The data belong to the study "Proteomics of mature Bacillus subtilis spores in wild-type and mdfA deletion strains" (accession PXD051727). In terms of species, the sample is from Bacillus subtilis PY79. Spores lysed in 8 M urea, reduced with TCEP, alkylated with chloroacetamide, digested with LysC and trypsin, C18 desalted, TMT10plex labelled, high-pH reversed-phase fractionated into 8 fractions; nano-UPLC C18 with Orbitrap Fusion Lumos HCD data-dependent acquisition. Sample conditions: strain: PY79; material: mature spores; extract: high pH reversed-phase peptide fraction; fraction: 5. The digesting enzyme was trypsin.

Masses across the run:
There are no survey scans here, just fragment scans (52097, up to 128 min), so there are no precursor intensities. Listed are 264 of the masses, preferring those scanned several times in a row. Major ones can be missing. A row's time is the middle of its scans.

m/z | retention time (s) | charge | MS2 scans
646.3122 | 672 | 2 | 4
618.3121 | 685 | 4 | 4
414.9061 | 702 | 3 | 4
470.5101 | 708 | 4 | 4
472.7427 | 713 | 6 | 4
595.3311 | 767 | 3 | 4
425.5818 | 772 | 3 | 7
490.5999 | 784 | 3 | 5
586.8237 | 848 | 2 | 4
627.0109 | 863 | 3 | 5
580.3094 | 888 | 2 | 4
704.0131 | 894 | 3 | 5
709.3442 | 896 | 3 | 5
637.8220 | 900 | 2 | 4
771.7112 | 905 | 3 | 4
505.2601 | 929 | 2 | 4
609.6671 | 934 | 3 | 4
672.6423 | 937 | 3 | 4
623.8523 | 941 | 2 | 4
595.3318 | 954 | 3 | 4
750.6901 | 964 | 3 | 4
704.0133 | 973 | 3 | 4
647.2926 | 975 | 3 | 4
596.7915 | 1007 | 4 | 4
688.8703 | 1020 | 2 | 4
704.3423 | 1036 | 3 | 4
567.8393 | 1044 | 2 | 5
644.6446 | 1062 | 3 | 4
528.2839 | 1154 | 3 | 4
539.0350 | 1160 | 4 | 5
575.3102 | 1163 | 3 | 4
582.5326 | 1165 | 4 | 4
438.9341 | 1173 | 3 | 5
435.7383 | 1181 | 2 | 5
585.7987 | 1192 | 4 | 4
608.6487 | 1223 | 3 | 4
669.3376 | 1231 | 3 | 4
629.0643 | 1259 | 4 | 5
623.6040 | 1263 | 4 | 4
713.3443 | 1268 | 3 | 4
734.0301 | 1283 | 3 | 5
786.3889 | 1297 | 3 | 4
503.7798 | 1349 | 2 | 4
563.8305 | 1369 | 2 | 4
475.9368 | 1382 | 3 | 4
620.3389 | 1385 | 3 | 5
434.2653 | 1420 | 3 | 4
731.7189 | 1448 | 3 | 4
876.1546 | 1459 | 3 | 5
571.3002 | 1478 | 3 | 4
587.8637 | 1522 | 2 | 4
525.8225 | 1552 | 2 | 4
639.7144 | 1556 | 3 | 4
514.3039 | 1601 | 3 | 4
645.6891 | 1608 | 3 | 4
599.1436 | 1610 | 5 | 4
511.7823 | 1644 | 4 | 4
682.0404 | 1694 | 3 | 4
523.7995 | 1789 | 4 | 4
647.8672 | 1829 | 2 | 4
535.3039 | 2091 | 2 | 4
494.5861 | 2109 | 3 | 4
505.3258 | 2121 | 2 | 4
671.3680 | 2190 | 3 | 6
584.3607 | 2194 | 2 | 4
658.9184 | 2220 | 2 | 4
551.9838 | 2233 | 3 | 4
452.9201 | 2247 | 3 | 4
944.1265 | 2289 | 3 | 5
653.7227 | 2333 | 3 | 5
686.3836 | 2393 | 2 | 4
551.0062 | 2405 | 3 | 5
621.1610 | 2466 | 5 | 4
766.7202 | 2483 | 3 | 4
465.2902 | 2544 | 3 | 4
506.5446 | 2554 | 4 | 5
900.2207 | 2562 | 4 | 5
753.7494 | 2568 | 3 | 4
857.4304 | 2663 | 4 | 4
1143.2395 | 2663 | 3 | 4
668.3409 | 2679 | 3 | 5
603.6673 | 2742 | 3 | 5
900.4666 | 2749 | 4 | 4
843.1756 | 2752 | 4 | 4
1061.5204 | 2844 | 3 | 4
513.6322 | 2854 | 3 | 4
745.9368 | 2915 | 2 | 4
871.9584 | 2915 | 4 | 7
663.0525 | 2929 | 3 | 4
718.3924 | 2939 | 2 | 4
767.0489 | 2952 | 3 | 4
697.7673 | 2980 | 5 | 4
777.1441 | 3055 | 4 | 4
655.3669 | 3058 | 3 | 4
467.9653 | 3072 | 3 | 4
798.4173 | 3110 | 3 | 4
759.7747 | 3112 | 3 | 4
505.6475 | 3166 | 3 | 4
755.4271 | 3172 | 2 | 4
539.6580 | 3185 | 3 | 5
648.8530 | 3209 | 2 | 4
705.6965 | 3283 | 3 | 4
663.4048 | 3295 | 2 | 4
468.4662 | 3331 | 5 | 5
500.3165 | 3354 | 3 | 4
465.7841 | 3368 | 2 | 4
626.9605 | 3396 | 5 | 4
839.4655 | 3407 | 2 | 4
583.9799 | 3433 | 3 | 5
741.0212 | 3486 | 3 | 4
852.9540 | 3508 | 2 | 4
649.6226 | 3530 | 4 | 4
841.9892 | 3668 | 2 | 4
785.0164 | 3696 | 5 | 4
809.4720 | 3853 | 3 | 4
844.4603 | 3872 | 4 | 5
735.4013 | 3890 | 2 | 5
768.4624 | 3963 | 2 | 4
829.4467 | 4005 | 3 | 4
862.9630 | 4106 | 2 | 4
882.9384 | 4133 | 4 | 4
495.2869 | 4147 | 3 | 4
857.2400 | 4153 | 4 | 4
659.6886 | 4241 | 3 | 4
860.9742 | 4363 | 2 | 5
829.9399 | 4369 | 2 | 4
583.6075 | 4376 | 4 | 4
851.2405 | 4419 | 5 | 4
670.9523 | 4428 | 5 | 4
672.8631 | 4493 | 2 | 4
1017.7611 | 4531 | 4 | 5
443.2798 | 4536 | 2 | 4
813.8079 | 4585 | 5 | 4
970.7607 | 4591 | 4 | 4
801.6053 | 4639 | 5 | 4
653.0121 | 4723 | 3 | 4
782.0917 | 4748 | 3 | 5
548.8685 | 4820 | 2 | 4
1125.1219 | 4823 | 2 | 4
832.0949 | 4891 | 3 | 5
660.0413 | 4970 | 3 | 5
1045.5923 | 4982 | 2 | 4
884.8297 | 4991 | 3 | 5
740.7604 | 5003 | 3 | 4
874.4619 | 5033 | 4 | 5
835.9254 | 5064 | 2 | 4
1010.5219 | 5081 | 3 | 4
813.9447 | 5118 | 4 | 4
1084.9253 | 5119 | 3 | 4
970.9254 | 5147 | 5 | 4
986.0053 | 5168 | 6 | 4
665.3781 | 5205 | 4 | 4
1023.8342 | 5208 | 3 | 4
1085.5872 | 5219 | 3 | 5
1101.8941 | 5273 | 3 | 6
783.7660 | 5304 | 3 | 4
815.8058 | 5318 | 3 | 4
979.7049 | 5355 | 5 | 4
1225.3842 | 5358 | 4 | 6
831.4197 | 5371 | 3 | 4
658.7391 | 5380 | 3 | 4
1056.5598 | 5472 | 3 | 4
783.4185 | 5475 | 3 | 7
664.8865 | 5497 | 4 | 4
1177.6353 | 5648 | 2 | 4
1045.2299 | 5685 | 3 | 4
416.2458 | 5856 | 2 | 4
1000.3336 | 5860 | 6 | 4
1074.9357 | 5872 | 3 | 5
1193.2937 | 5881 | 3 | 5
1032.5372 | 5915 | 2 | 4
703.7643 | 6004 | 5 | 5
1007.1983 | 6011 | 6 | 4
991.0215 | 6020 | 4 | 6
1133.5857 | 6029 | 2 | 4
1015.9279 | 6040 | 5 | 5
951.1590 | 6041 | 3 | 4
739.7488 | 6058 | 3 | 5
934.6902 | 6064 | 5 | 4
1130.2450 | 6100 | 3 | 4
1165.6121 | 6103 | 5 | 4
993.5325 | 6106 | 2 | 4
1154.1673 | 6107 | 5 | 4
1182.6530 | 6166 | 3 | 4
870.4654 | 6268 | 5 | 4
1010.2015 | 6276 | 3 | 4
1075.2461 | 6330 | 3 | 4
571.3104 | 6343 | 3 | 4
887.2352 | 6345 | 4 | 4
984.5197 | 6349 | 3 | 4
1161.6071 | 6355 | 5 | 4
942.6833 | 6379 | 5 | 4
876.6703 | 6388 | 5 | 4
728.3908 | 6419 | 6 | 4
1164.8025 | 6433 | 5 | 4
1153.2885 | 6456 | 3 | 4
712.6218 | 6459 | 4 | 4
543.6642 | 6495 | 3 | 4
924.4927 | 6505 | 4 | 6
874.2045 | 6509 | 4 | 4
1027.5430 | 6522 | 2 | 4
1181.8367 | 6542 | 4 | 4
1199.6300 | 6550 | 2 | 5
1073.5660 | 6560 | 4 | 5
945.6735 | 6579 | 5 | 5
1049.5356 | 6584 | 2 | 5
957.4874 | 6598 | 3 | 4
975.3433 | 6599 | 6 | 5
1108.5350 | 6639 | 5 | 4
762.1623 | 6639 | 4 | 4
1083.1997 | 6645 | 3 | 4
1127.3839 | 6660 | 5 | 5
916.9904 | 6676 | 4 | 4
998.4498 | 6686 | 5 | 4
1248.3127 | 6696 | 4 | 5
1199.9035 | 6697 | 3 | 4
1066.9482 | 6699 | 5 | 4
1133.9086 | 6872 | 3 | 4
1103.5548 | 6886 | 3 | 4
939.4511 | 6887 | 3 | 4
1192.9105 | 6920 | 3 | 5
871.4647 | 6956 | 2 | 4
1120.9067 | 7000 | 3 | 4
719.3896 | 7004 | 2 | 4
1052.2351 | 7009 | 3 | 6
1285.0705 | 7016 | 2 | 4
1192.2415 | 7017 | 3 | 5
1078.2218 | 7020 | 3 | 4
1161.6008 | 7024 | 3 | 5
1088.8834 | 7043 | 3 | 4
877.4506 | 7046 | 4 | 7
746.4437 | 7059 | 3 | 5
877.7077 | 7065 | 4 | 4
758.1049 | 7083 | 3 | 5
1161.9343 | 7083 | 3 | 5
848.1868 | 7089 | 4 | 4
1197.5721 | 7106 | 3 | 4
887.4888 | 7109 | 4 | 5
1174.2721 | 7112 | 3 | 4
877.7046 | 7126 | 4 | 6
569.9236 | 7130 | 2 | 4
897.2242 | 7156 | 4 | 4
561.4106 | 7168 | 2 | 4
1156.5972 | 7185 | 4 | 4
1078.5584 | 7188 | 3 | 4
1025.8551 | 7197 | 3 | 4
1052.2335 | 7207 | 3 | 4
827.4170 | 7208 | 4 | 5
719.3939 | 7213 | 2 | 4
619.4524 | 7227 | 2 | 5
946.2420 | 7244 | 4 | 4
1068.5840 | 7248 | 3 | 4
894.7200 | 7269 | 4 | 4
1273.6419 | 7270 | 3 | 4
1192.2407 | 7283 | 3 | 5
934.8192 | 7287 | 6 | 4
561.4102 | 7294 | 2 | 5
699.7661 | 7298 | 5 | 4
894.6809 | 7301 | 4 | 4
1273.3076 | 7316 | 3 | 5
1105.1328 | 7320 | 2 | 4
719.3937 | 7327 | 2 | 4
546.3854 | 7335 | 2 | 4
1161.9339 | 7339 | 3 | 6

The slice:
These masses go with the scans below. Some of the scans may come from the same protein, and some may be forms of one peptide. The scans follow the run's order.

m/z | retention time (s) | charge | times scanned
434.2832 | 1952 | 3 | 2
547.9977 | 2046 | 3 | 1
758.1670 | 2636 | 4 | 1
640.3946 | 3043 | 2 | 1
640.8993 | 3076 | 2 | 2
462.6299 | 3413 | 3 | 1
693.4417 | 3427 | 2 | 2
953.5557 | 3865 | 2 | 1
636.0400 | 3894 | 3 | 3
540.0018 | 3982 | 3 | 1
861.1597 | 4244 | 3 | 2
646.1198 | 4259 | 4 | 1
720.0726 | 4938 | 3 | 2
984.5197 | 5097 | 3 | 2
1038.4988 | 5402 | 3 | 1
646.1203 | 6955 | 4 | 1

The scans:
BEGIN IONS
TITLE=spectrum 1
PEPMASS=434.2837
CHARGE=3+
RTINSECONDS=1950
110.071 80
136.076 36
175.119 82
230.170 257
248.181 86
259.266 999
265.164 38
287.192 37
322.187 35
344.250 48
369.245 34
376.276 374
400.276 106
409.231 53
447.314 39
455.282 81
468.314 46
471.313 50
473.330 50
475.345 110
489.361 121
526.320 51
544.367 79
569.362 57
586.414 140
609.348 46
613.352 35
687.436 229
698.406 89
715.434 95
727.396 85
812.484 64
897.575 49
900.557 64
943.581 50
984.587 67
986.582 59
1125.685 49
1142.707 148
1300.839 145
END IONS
Peptide call: [+229.1629]-RVTEPLK[+229.1629] - strong, 95%
Fragment matches:
376.28  y1
489.36  y2
586.41  y3
715.43  b4
812.48  b5
468.31  b2-NH3
569.36  b3-NH3
698.41  b4-NH3
687.44  a4
1300.84  p
230.17  intact tag

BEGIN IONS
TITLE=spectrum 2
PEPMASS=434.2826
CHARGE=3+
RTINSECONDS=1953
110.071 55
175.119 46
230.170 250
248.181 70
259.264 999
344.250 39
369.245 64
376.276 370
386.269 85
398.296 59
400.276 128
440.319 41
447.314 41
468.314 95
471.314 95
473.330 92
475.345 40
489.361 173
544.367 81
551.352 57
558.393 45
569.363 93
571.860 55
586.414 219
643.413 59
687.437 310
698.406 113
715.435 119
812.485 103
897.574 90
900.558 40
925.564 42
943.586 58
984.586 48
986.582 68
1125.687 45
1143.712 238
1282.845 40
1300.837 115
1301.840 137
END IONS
The same precursor as scan 1 and at about the same time. Recurring here: scan 1's b4, b5, y1, y2 and y3.
Peptide call: [+229.1629]-RVTEPLK[+229.1629] - very strong, 98%
Fragment matches:
376.28  y1
489.36  y2
586.41  y3
386.27  b1
715.44  b4
812.49  b5
925.56  b6
468.31  b2-NH3
569.36  b3-NH3
698.41  b4-NH3
558.39  a3
687.44  a4
897.57  a6
1300.84  p
230.17  intact tag
1301.84  p isotope

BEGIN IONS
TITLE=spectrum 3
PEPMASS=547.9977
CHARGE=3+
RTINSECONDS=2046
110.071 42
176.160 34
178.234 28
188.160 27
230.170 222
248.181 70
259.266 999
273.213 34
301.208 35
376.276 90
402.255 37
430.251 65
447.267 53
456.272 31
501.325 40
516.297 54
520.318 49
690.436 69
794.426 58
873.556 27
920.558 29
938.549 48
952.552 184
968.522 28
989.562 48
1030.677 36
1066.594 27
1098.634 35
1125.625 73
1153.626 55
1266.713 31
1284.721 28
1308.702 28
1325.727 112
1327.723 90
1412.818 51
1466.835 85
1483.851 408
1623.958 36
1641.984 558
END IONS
Peptide call: [+229.1629]-SK[+229.1629]YDNSLK[+229.1629] - strong, 90%
Fragment matches:
376.28  y1
690.44  y4
968.52  y6
952.55  b4
1066.59  b5
1153.63  b6
1266.71  b7
1125.63  a6
1641.98  p
230.17  intact tag

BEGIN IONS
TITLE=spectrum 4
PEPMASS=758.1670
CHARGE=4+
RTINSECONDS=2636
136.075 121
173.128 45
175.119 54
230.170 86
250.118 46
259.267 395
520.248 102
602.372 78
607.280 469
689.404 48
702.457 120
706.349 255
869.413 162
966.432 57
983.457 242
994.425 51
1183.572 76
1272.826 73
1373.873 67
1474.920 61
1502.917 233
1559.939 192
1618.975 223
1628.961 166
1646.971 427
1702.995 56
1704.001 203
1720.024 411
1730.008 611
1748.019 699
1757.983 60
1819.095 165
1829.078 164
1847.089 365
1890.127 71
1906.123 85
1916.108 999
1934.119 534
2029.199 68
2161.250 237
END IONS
Peptide call: [+229.1629]-K[+229.1629]DNK[+229.1629]VTEGSTVSINYVSGSSNR - very strong, 99%
Fragment matches:
175.12  y1
520.25  y5
607.28  y6
706.35  y7
869.41  y8
983.46  y9
1183.57  y11
702.46  b2
1272.83  b5
1373.87  b6
1502.92  b7
1559.94  b8
1646.97  b9
1748.02  b10
1847.09  b11
1934.12  b12
2161.25  b14
966.43  y9-NH3
1628.96  b9-H2O
1730.01  b10-H2O
1829.08  b11-H2O
1916.11  b12-H2O
2029.20  b13-H2O
1474.92  a7
1618.98  a9
1720.02  a10
1819.10  a11
1906.12  a12
136.08  imm(Y)
230.17  intact tag

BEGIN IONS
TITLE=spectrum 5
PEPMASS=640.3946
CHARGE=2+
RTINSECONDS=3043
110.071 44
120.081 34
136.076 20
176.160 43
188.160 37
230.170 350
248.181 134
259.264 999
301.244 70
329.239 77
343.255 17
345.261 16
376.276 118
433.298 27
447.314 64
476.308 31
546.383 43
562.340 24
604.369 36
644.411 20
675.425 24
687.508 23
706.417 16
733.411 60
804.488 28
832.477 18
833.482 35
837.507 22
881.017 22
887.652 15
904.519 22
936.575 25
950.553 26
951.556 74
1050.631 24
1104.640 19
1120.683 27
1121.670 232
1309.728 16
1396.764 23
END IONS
Peptide call: [+229.1629]-VFQEVAK[+229.1629] as its M+1 isotope - very strong, 99%
Fragment matches:
376.28  y1
447.31  y2
546.38  y3
675.43  y4
950.55  y6
329.24  b1
476.31  b2
604.37  b3
733.41  b4
832.48  b5
301.24  a1
804.49  a5
120.08  imm(F)
230.17  intact tag
833.48  b5 isotope
951.56  y6 isotope

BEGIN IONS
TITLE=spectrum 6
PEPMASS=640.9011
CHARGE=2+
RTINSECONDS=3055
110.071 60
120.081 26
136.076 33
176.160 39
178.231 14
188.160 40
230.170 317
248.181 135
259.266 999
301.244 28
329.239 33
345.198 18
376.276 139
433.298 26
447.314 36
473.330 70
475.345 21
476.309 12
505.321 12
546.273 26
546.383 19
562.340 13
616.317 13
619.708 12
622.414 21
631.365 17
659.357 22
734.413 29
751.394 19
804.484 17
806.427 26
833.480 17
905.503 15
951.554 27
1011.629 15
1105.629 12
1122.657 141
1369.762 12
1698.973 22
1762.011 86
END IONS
Peptide call: [+229.1629]-VFQEVAK[+229.1629] as its M+2 isotope - moderate, 80%
Fragment matches:
376.28  y1
447.31  y2
546.38  y3
329.24  b1
476.31  b2
301.24  a1
120.08  imm(F)
230.17  intact tag

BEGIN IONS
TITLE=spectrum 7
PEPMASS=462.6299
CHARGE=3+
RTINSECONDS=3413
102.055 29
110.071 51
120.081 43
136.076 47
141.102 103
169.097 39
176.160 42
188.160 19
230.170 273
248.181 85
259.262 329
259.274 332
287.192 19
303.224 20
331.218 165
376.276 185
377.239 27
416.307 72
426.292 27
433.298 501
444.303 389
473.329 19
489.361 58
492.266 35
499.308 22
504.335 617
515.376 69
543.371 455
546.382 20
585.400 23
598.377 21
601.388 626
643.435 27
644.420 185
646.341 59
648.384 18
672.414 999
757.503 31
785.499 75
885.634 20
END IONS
Peptide call: [+229.1629]-TIVEIPAGK[+229.1629] - very strong, 99%
Fragment matches:
376.28  y1
433.30  y2
504.34  y3
601.39  y4
331.22  b1
444.30  b2
543.37  b3
672.41  b4
785.50  b5
426.29  b2-H2O
303.22  a1
416.31  a2
515.38  a3
644.42  a4
757.50  a5
141.10  int. PA-CO
169.10  int. PA
102.06  imm(E)
230.17  intact tag

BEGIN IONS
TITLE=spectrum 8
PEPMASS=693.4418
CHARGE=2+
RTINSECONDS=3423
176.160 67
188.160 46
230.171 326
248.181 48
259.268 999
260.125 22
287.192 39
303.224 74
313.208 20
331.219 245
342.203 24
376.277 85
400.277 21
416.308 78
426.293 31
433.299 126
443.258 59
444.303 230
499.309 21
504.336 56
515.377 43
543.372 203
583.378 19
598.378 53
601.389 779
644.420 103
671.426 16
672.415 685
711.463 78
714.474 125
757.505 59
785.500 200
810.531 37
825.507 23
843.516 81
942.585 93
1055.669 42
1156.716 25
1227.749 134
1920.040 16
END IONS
The same neutral mass as scan 7, at another charge and at about the same time. Shared peaks include that scan's b2, b3, b4, b5, y1, y2, y3 and y4.
Peptide call: [+229.1629]-TIVEIPAGK[+229.1629] - very strong, 99%
Fragment matches:
376.28  y1
433.30  y2
504.34  y3
601.39  y4
714.47  y5
843.52  y6
942.59  y7
1055.67  y8
331.22  b1
444.30  b2
543.37  b3
672.42  b4
785.50  b5
583.38  y4-H2O
825.51  y6-H2O
426.29  b2-H2O
303.22  a1
416.31  a2
515.38  a3
644.42  a4
757.51  a5
342.20  int. IVE
230.17  intact tag

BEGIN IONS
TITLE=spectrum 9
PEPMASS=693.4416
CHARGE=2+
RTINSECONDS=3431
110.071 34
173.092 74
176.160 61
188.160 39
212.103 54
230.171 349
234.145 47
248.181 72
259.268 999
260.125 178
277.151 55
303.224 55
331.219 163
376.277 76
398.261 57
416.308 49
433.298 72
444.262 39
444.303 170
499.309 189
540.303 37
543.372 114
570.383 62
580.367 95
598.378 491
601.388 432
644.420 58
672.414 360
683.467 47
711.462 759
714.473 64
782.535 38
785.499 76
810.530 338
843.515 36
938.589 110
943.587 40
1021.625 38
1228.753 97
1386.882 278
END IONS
The same precursor as scan 8 and at about the same time. Recurring here: scan 8's b3, b4, b5, y1, y2, y4, y5 and y6.
Peptide call: [+229.1629]-TIVEIPAGK[+229.1629] - very strong, 99%
Fragment matches:
376.28  y1
433.30  y2
601.39  y4
714.47  y5
843.52  y6
331.22  b1
444.30  b2
543.37  b3
672.41  b4
785.50  b5
303.22  a1
416.31  a2
644.42  a4
230.17  intact tag

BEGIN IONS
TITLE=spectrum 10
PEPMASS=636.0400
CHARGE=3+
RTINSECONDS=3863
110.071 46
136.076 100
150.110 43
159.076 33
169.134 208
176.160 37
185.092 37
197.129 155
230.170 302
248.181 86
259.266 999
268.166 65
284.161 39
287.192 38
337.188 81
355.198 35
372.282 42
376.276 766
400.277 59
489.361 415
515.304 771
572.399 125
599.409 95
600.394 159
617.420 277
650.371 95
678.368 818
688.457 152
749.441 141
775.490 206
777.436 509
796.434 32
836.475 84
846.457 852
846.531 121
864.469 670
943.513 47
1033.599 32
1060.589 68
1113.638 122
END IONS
Peptide call: [+229.1629]-GIDYVSPVASAQIK[+229.1629] - very strong, 99%
Fragment matches:
376.28  y1
489.36  y2
617.42  y3
688.46  y4
775.49  y5
846.53  y6
287.19  b1
400.28  b2
515.30  b3
678.37  b4
777.44  b5
864.47  b6
1060.59  b8
599.41  y3-H2O
600.39  y3-NH3
846.46  b6-H2O
943.51  b7-H2O
372.28  a2
650.37  a4
749.44  a5
836.48  a6
159.08  int. AS
169.13  int. PV-CO
185.09  int. SP
197.13  int. PV
268.17  int. PVA
284.16  int. VSP
355.20  int. SPVA
136.08  imm(Y)
230.17  intact tag

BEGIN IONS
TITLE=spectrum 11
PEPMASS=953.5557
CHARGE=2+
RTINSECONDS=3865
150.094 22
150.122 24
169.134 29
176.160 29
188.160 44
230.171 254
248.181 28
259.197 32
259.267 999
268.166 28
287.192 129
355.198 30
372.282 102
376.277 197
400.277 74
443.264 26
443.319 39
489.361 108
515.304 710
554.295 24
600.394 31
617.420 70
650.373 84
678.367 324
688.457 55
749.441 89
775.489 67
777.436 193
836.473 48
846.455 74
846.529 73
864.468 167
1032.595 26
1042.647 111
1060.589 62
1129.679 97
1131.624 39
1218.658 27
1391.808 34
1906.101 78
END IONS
The same neutral mass as scan 10, in a different charge state and at about the same time. Shared peaks include scan 10's b6, b8, y1, y2, y3, y4, y5 and y6.
Peptide call: [+229.1629]-GIDYVSPVASAQIK[+229.1629] - very strong, 99%
Fragment matches:
376.28  y1
489.36  y2
617.42  y3
688.46  y4
775.49  y5
846.53  y6
1042.65  y8
1129.68  y9
1391.81  y11
287.19  b1
400.28  b2
515.30  b3
678.37  b4
777.44  b5
864.47  b6
1060.59  b8
1131.62  b9
1218.66  b10
600.39  y3-NH3
846.46  b6-H2O
259.20  a1
372.28  a2
650.37  a4
749.44  a5
836.47  a6
1032.60  a8
1906.10  p
268.17  int. PVA
355.20  int. SPVA
554.30  int. PVASAQ
230.17  intact tag

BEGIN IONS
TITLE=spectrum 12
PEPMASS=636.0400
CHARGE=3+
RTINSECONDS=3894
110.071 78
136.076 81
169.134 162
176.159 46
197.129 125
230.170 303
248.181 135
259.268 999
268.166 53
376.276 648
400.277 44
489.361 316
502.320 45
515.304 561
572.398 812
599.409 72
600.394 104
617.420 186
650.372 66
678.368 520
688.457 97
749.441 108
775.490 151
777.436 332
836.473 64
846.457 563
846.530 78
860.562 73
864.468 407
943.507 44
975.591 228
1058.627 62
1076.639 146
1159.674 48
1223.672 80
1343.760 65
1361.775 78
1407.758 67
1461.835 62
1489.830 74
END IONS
The same precursor as scan 10. The peaks in common include that scan's b5, b6, y1, y2, y3, y4, y5 and y6.
Peptide call: [+229.1629]-GIDYVSPVASAQIK[+229.1629] - very strong, 99%
Fragment matches:
376.28  y1
489.36  y2
617.42  y3
688.46  y4
775.49  y5
846.53  y6
400.28  b2
515.30  b3
678.37  b4
777.44  b5
864.47  b6
599.41  y3-H2O
600.39  y3-NH3
846.46  b6-H2O
943.51  b7-H2O
650.37  a4
749.44  a5
836.47  a6
169.13  int. PV-CO
197.13  int. PV
268.17  int. PVA
136.08  imm(Y)
230.17  intact tag

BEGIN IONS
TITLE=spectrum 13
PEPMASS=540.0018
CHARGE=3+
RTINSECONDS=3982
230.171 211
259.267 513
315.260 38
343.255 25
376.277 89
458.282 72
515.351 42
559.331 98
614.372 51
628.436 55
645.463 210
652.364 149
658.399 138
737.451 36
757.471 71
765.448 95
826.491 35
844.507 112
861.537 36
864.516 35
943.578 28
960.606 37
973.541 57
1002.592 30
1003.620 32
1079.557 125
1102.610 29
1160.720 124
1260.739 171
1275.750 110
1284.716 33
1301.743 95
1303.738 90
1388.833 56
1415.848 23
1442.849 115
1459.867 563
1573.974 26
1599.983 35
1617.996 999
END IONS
Peptide call: [+229.1629]-IDTVVSELRK[+229.1629] - very strong, 99%
Fragment matches:
376.28  y1
645.46  y3
861.54  y5
960.61  y6
1160.72  y8
1275.75  y9
343.26  b1
458.28  b2
559.33  b3
658.40  b4
757.47  b5
844.51  b6
973.54  b7
515.35  y2-NH3
628.44  y3-NH3
943.58  y6-NH3
826.49  b6-H2O
315.26  a1
1618.00  p
230.17  intact tag

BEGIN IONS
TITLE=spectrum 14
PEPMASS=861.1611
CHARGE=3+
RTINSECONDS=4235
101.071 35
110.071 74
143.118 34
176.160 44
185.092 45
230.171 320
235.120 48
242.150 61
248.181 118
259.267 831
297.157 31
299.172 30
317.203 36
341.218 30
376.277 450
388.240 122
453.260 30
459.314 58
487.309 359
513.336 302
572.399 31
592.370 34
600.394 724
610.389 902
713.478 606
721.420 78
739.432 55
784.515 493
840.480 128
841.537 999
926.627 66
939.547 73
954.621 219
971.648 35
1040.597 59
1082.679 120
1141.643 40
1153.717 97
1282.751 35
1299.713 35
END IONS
Peptide call: [+229.1629]-SAVLLAGLQAEGTTTVTEPHK[+229.1629] - very strong, 99%
Fragment matches:
376.28  y1
513.34  y2
610.39  y3
739.43  y4
840.48  y5
939.55  y6
1040.60  y7
1141.64  y8
1299.71  y10
317.20  b1
388.24  b2
487.31  b3
600.39  b4
713.48  b5
784.52  b6
841.54  b7
954.62  b8
1082.68  b9
1153.72  b10
1282.75  b11
721.42  y4-H2O
459.31  a3
572.40  a4
926.63  a8
235.12  int. PH
242.15  int. LQ
299.17  int. GLQ
101.07  imm(Q)
110.07  imm(H)
230.17  intact tag

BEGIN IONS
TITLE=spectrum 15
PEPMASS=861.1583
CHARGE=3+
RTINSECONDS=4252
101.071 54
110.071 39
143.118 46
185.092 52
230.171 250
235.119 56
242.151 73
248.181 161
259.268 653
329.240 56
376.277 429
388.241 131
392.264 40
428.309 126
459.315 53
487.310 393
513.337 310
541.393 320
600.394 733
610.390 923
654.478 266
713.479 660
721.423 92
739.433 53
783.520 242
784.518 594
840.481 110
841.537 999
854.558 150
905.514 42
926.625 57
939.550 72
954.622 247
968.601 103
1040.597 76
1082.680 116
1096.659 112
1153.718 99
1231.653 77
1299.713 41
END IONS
Same precursor as scan 14 and at about the same time. The peaks in common include that scan's y1, y2, y3, y4, y5, y6, y7 and y10.
Peptide call: [+229.1629]-SAVLLAGLQAEGTTTVTEPHK[+229.1629] - very strong, 99%
Fragment matches:
376.28  y1
513.34  y2
610.39  y3
739.43  y4
840.48  y5
939.55  y6
1040.60  y7
1299.71  y10
388.24  b2
487.31  b3
600.39  b4
713.48  b5
784.52  b6
841.54  b7
954.62  b8
1082.68  b9
1153.72  b10
721.42  y4-H2O
459.32  a3
926.63  a8
235.12  int. PH
242.15  int. LQ
101.07  imm(Q)
110.07  imm(H)
230.17  intact tag

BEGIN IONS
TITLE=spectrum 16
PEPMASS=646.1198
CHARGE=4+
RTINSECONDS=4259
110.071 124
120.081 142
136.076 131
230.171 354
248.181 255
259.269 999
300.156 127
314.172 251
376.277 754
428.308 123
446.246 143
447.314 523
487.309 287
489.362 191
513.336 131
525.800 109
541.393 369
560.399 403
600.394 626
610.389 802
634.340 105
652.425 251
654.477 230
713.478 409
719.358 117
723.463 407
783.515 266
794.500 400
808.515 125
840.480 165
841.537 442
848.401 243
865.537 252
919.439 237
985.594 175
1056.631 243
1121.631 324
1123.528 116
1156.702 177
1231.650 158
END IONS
Same neutral mass as scan 15, in a different charge state and at about the same time. Shared peaks include scan 15's b3, b4, b5, b7, y1, y2, y3 and y5.
Peptide call: [+229.1629]-SAVLLAGLQAEGTTTVTEPHK[+229.1629] - strong, 90%
Fragment matches:
376.28  y1
513.34  y2
610.39  y3
840.48  y5
487.31  b3
600.39  b4
713.48  b5
841.54  b7
110.07  imm(H)
230.17  intact tag

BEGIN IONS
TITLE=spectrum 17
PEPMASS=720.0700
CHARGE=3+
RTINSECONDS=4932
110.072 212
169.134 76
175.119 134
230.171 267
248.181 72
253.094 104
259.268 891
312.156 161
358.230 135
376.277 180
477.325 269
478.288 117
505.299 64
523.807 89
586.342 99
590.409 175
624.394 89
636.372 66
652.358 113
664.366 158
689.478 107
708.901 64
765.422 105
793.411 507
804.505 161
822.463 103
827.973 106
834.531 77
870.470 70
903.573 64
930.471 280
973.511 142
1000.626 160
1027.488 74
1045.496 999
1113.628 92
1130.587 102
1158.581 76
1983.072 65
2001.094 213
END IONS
Peptide call: [+229.1629]-TFWEHDIPVDVITK[+229.1629] - very strong, 99%
Fragment matches:
376.28  y1
477.33  y2
590.41  y3
689.48  y4
804.51  y5
903.57  y6
1000.63  y7
478.29  b2
664.37  b3
793.41  b4
930.47  b5
1045.50  b6
1158.58  b7
1027.49  b6-H2O
636.37  a3
1130.59  a7
253.09  int. HD
312.16  int. PVD
110.07  imm(H)
230.17  intact tag

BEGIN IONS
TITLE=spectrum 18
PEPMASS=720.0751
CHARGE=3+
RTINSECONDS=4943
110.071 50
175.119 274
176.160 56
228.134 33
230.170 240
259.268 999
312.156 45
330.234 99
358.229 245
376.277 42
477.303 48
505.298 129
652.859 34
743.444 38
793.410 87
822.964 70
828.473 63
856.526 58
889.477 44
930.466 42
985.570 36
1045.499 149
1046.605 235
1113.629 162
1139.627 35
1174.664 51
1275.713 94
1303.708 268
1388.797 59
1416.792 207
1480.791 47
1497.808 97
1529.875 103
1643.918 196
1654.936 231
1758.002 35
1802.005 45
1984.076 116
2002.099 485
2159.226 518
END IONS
The same precursor as scan 17 and at about the same time. Shared peaks include scan 17's b4, b5, b6 and y1.
Peptide call: [+229.1629]-TFWEHDIPVDVITK[+229.1629] - strong, 90%
Fragment matches:
376.28  y1
793.41  b4
930.47  b5
1045.50  b6
110.07  imm(H)
230.17  intact tag

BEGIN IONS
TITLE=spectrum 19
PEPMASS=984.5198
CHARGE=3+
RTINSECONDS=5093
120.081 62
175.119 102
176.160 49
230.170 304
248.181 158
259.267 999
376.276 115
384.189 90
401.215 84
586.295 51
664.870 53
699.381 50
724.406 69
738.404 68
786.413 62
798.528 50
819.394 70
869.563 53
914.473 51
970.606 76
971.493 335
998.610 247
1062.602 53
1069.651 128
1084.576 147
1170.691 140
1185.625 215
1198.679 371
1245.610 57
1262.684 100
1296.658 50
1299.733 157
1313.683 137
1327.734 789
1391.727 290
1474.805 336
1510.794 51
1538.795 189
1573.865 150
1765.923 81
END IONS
Peptide call: [+229.1629]-M[+15.9949]K[+229.1629]QAEAEEFVQTLGQSLANPER as its M+1 isotope - very strong, 99%
Fragment matches:
175.12  y1
401.22  y3
586.30  y5
699.38  y6
786.41  y7
914.47  y8
971.49  y9
1084.58  y10
1185.63  y11
1313.68  y12
1062.60  b5
1262.68  b7
1391.73  b8
1538.80  b9
1765.92  b11
384.19  y3-NH3
1296.66  y12-NH3
798.53  b3-CH4SO
869.56  b4-CH4SO
998.61  b5-CH4SO
1198.68  b7-CH4SO
1327.73  b8-CH4SO
1474.81  b9-CH4SO
1573.87  b10-CH4SO
1510.79  a9
120.08  imm(F)
230.17  intact tag

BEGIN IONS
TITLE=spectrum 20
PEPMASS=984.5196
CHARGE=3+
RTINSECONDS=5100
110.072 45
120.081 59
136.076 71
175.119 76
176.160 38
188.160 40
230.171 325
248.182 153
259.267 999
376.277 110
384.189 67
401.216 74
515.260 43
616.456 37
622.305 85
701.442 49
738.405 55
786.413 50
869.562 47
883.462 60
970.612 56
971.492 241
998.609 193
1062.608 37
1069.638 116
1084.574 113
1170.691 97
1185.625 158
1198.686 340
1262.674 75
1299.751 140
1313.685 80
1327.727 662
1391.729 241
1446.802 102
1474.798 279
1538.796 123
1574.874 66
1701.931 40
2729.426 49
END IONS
Peptide call: [+229.1629]-M[+15.9949]K[+229.1629]QAEAEEFVQTLGQSLANPER as its M+1 isotope - very strong, 99%
Fragment matches:
175.12  y1
401.22  y3
515.26  y4
786.41  y7
971.49  y9
1084.57  y10
1185.63  y11
1313.69  y12
1062.61  b5
1262.67  b7
1391.73  b8
1538.80  b9
883.46  b11++
384.19  y3-NH3
869.56  b4-CH4SO
998.61  b5-CH4SO
1069.64  b6-CH4SO
1198.69  b7-CH4SO
1327.73  b8-CH4SO
1474.80  b9-CH4SO
1701.93  b11-CH4SO
120.08  imm(F)
230.17  intact tag

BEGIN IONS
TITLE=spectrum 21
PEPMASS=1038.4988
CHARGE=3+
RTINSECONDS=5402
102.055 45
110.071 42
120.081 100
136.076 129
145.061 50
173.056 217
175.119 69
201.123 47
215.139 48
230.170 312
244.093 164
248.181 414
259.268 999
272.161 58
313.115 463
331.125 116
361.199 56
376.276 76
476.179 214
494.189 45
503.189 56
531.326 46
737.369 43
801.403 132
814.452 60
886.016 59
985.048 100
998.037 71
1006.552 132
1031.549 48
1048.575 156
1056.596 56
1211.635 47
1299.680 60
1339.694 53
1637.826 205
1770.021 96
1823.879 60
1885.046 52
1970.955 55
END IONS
Peptide call: none found

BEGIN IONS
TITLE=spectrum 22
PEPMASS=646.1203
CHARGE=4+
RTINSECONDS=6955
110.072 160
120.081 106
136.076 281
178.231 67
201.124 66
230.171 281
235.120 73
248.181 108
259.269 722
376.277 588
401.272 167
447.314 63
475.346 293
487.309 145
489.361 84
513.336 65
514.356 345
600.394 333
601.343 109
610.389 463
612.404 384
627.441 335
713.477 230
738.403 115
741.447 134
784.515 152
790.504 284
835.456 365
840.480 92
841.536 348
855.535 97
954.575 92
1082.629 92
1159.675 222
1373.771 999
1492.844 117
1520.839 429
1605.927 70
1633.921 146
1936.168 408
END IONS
Same neutral mass as scan 15, in a different charge state, but 45 min later. Shared peaks include scan 15's b4, b5, b6, b7, y1, y2, y3 and y5.
Peptide call: [+229.1629]-SAVLLAGLQAEGTTTVTEPHK[+229.1629] - strong, 90%
Fragment matches:
376.28  y1
513.34  y2
610.39  y3
840.48  y5
487.31  b3
600.39  b4
713.48  b5
784.52  b6
841.54  b7
110.07  imm(H)
230.17  intact tag

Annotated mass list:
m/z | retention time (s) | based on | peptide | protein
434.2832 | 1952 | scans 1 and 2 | [+229.1629]-RVTEPLK[+229.1629] | aroA
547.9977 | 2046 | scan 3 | [+229.1629]-SK[+229.1629]YDNSLK[+229.1629] | ganA
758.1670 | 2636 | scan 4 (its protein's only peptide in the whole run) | [+229.1629]-K[+229.1629]DNK[+229.1629]VTEGSTVSINYVSGSSNR | purR (rests on one peptide)
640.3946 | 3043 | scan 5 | [+229.1629]-VFQEVAK[+229.1629] as its M+1 isotope | ganA
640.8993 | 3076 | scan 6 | [+229.1629]-VFQEVAK[+229.1629] as its M+2 isotope (uncertain) | ganA, if the peptide is right
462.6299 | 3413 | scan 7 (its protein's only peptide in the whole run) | [+229.1629]-TIVEIPAGK[+229.1629] | nudF (rests on one peptide)
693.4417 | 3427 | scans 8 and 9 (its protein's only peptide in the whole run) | [+229.1629]-TIVEIPAGK[+229.1629] | nudF (rests on one peptide)
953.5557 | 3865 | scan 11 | [+229.1629]-GIDYVSPVASAQIK[+229.1629] | aroA
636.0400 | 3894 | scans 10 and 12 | [+229.1629]-GIDYVSPVASAQIK[+229.1629] | aroA
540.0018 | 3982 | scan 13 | [+229.1629]-IDTVVSELRK[+229.1629] | aroA
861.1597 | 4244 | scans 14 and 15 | [+229.1629]-SAVLLAGLQAEGTTTVTEPHK[+229.1629] | aroA
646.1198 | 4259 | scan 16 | [+229.1629]-SAVLLAGLQAEGTTTVTEPHK[+229.1629] | aroA
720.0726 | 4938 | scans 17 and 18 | [+229.1629]-TFWEHDIPVDVITK[+229.1629] | ganA
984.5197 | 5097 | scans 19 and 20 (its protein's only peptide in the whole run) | [+229.1629]-M[+15.9949]K[+229.1629]QAEAEEFVQTLGQSLANPER as its M+1 isotope | purR (rests on one peptide)
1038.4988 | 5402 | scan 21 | unassigned | -
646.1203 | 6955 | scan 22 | [+229.1629]-SAVLLAGLQAEGTTTVTEPHK[+229.1629] | aroA

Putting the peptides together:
- Scans 1, 2, 10, 11, 12, 13, 14, 15, 16 and 22: 4 peptides of 3-phosphoshikimate 1-carboxyvinyltransferase (aroA, P20691). These scans cover residues 123-129, 155-189 and 344-353 of its 428 residues.
- Scans 3, 5, 17 and 18: 3 peptides of Beta-galactosidase GanA (ganA, O07012). These scans cover residues 164-171, 373-379 and 434-447 of its 672 residues. Scan 6 may belong here too.
- Scans 4, 19 and 20: 2 peptides of Purine biosynthesis transcriptional repressor PurR (purR, P37551). These scans cover residues 75-96 and 161-182 of its 285 residues.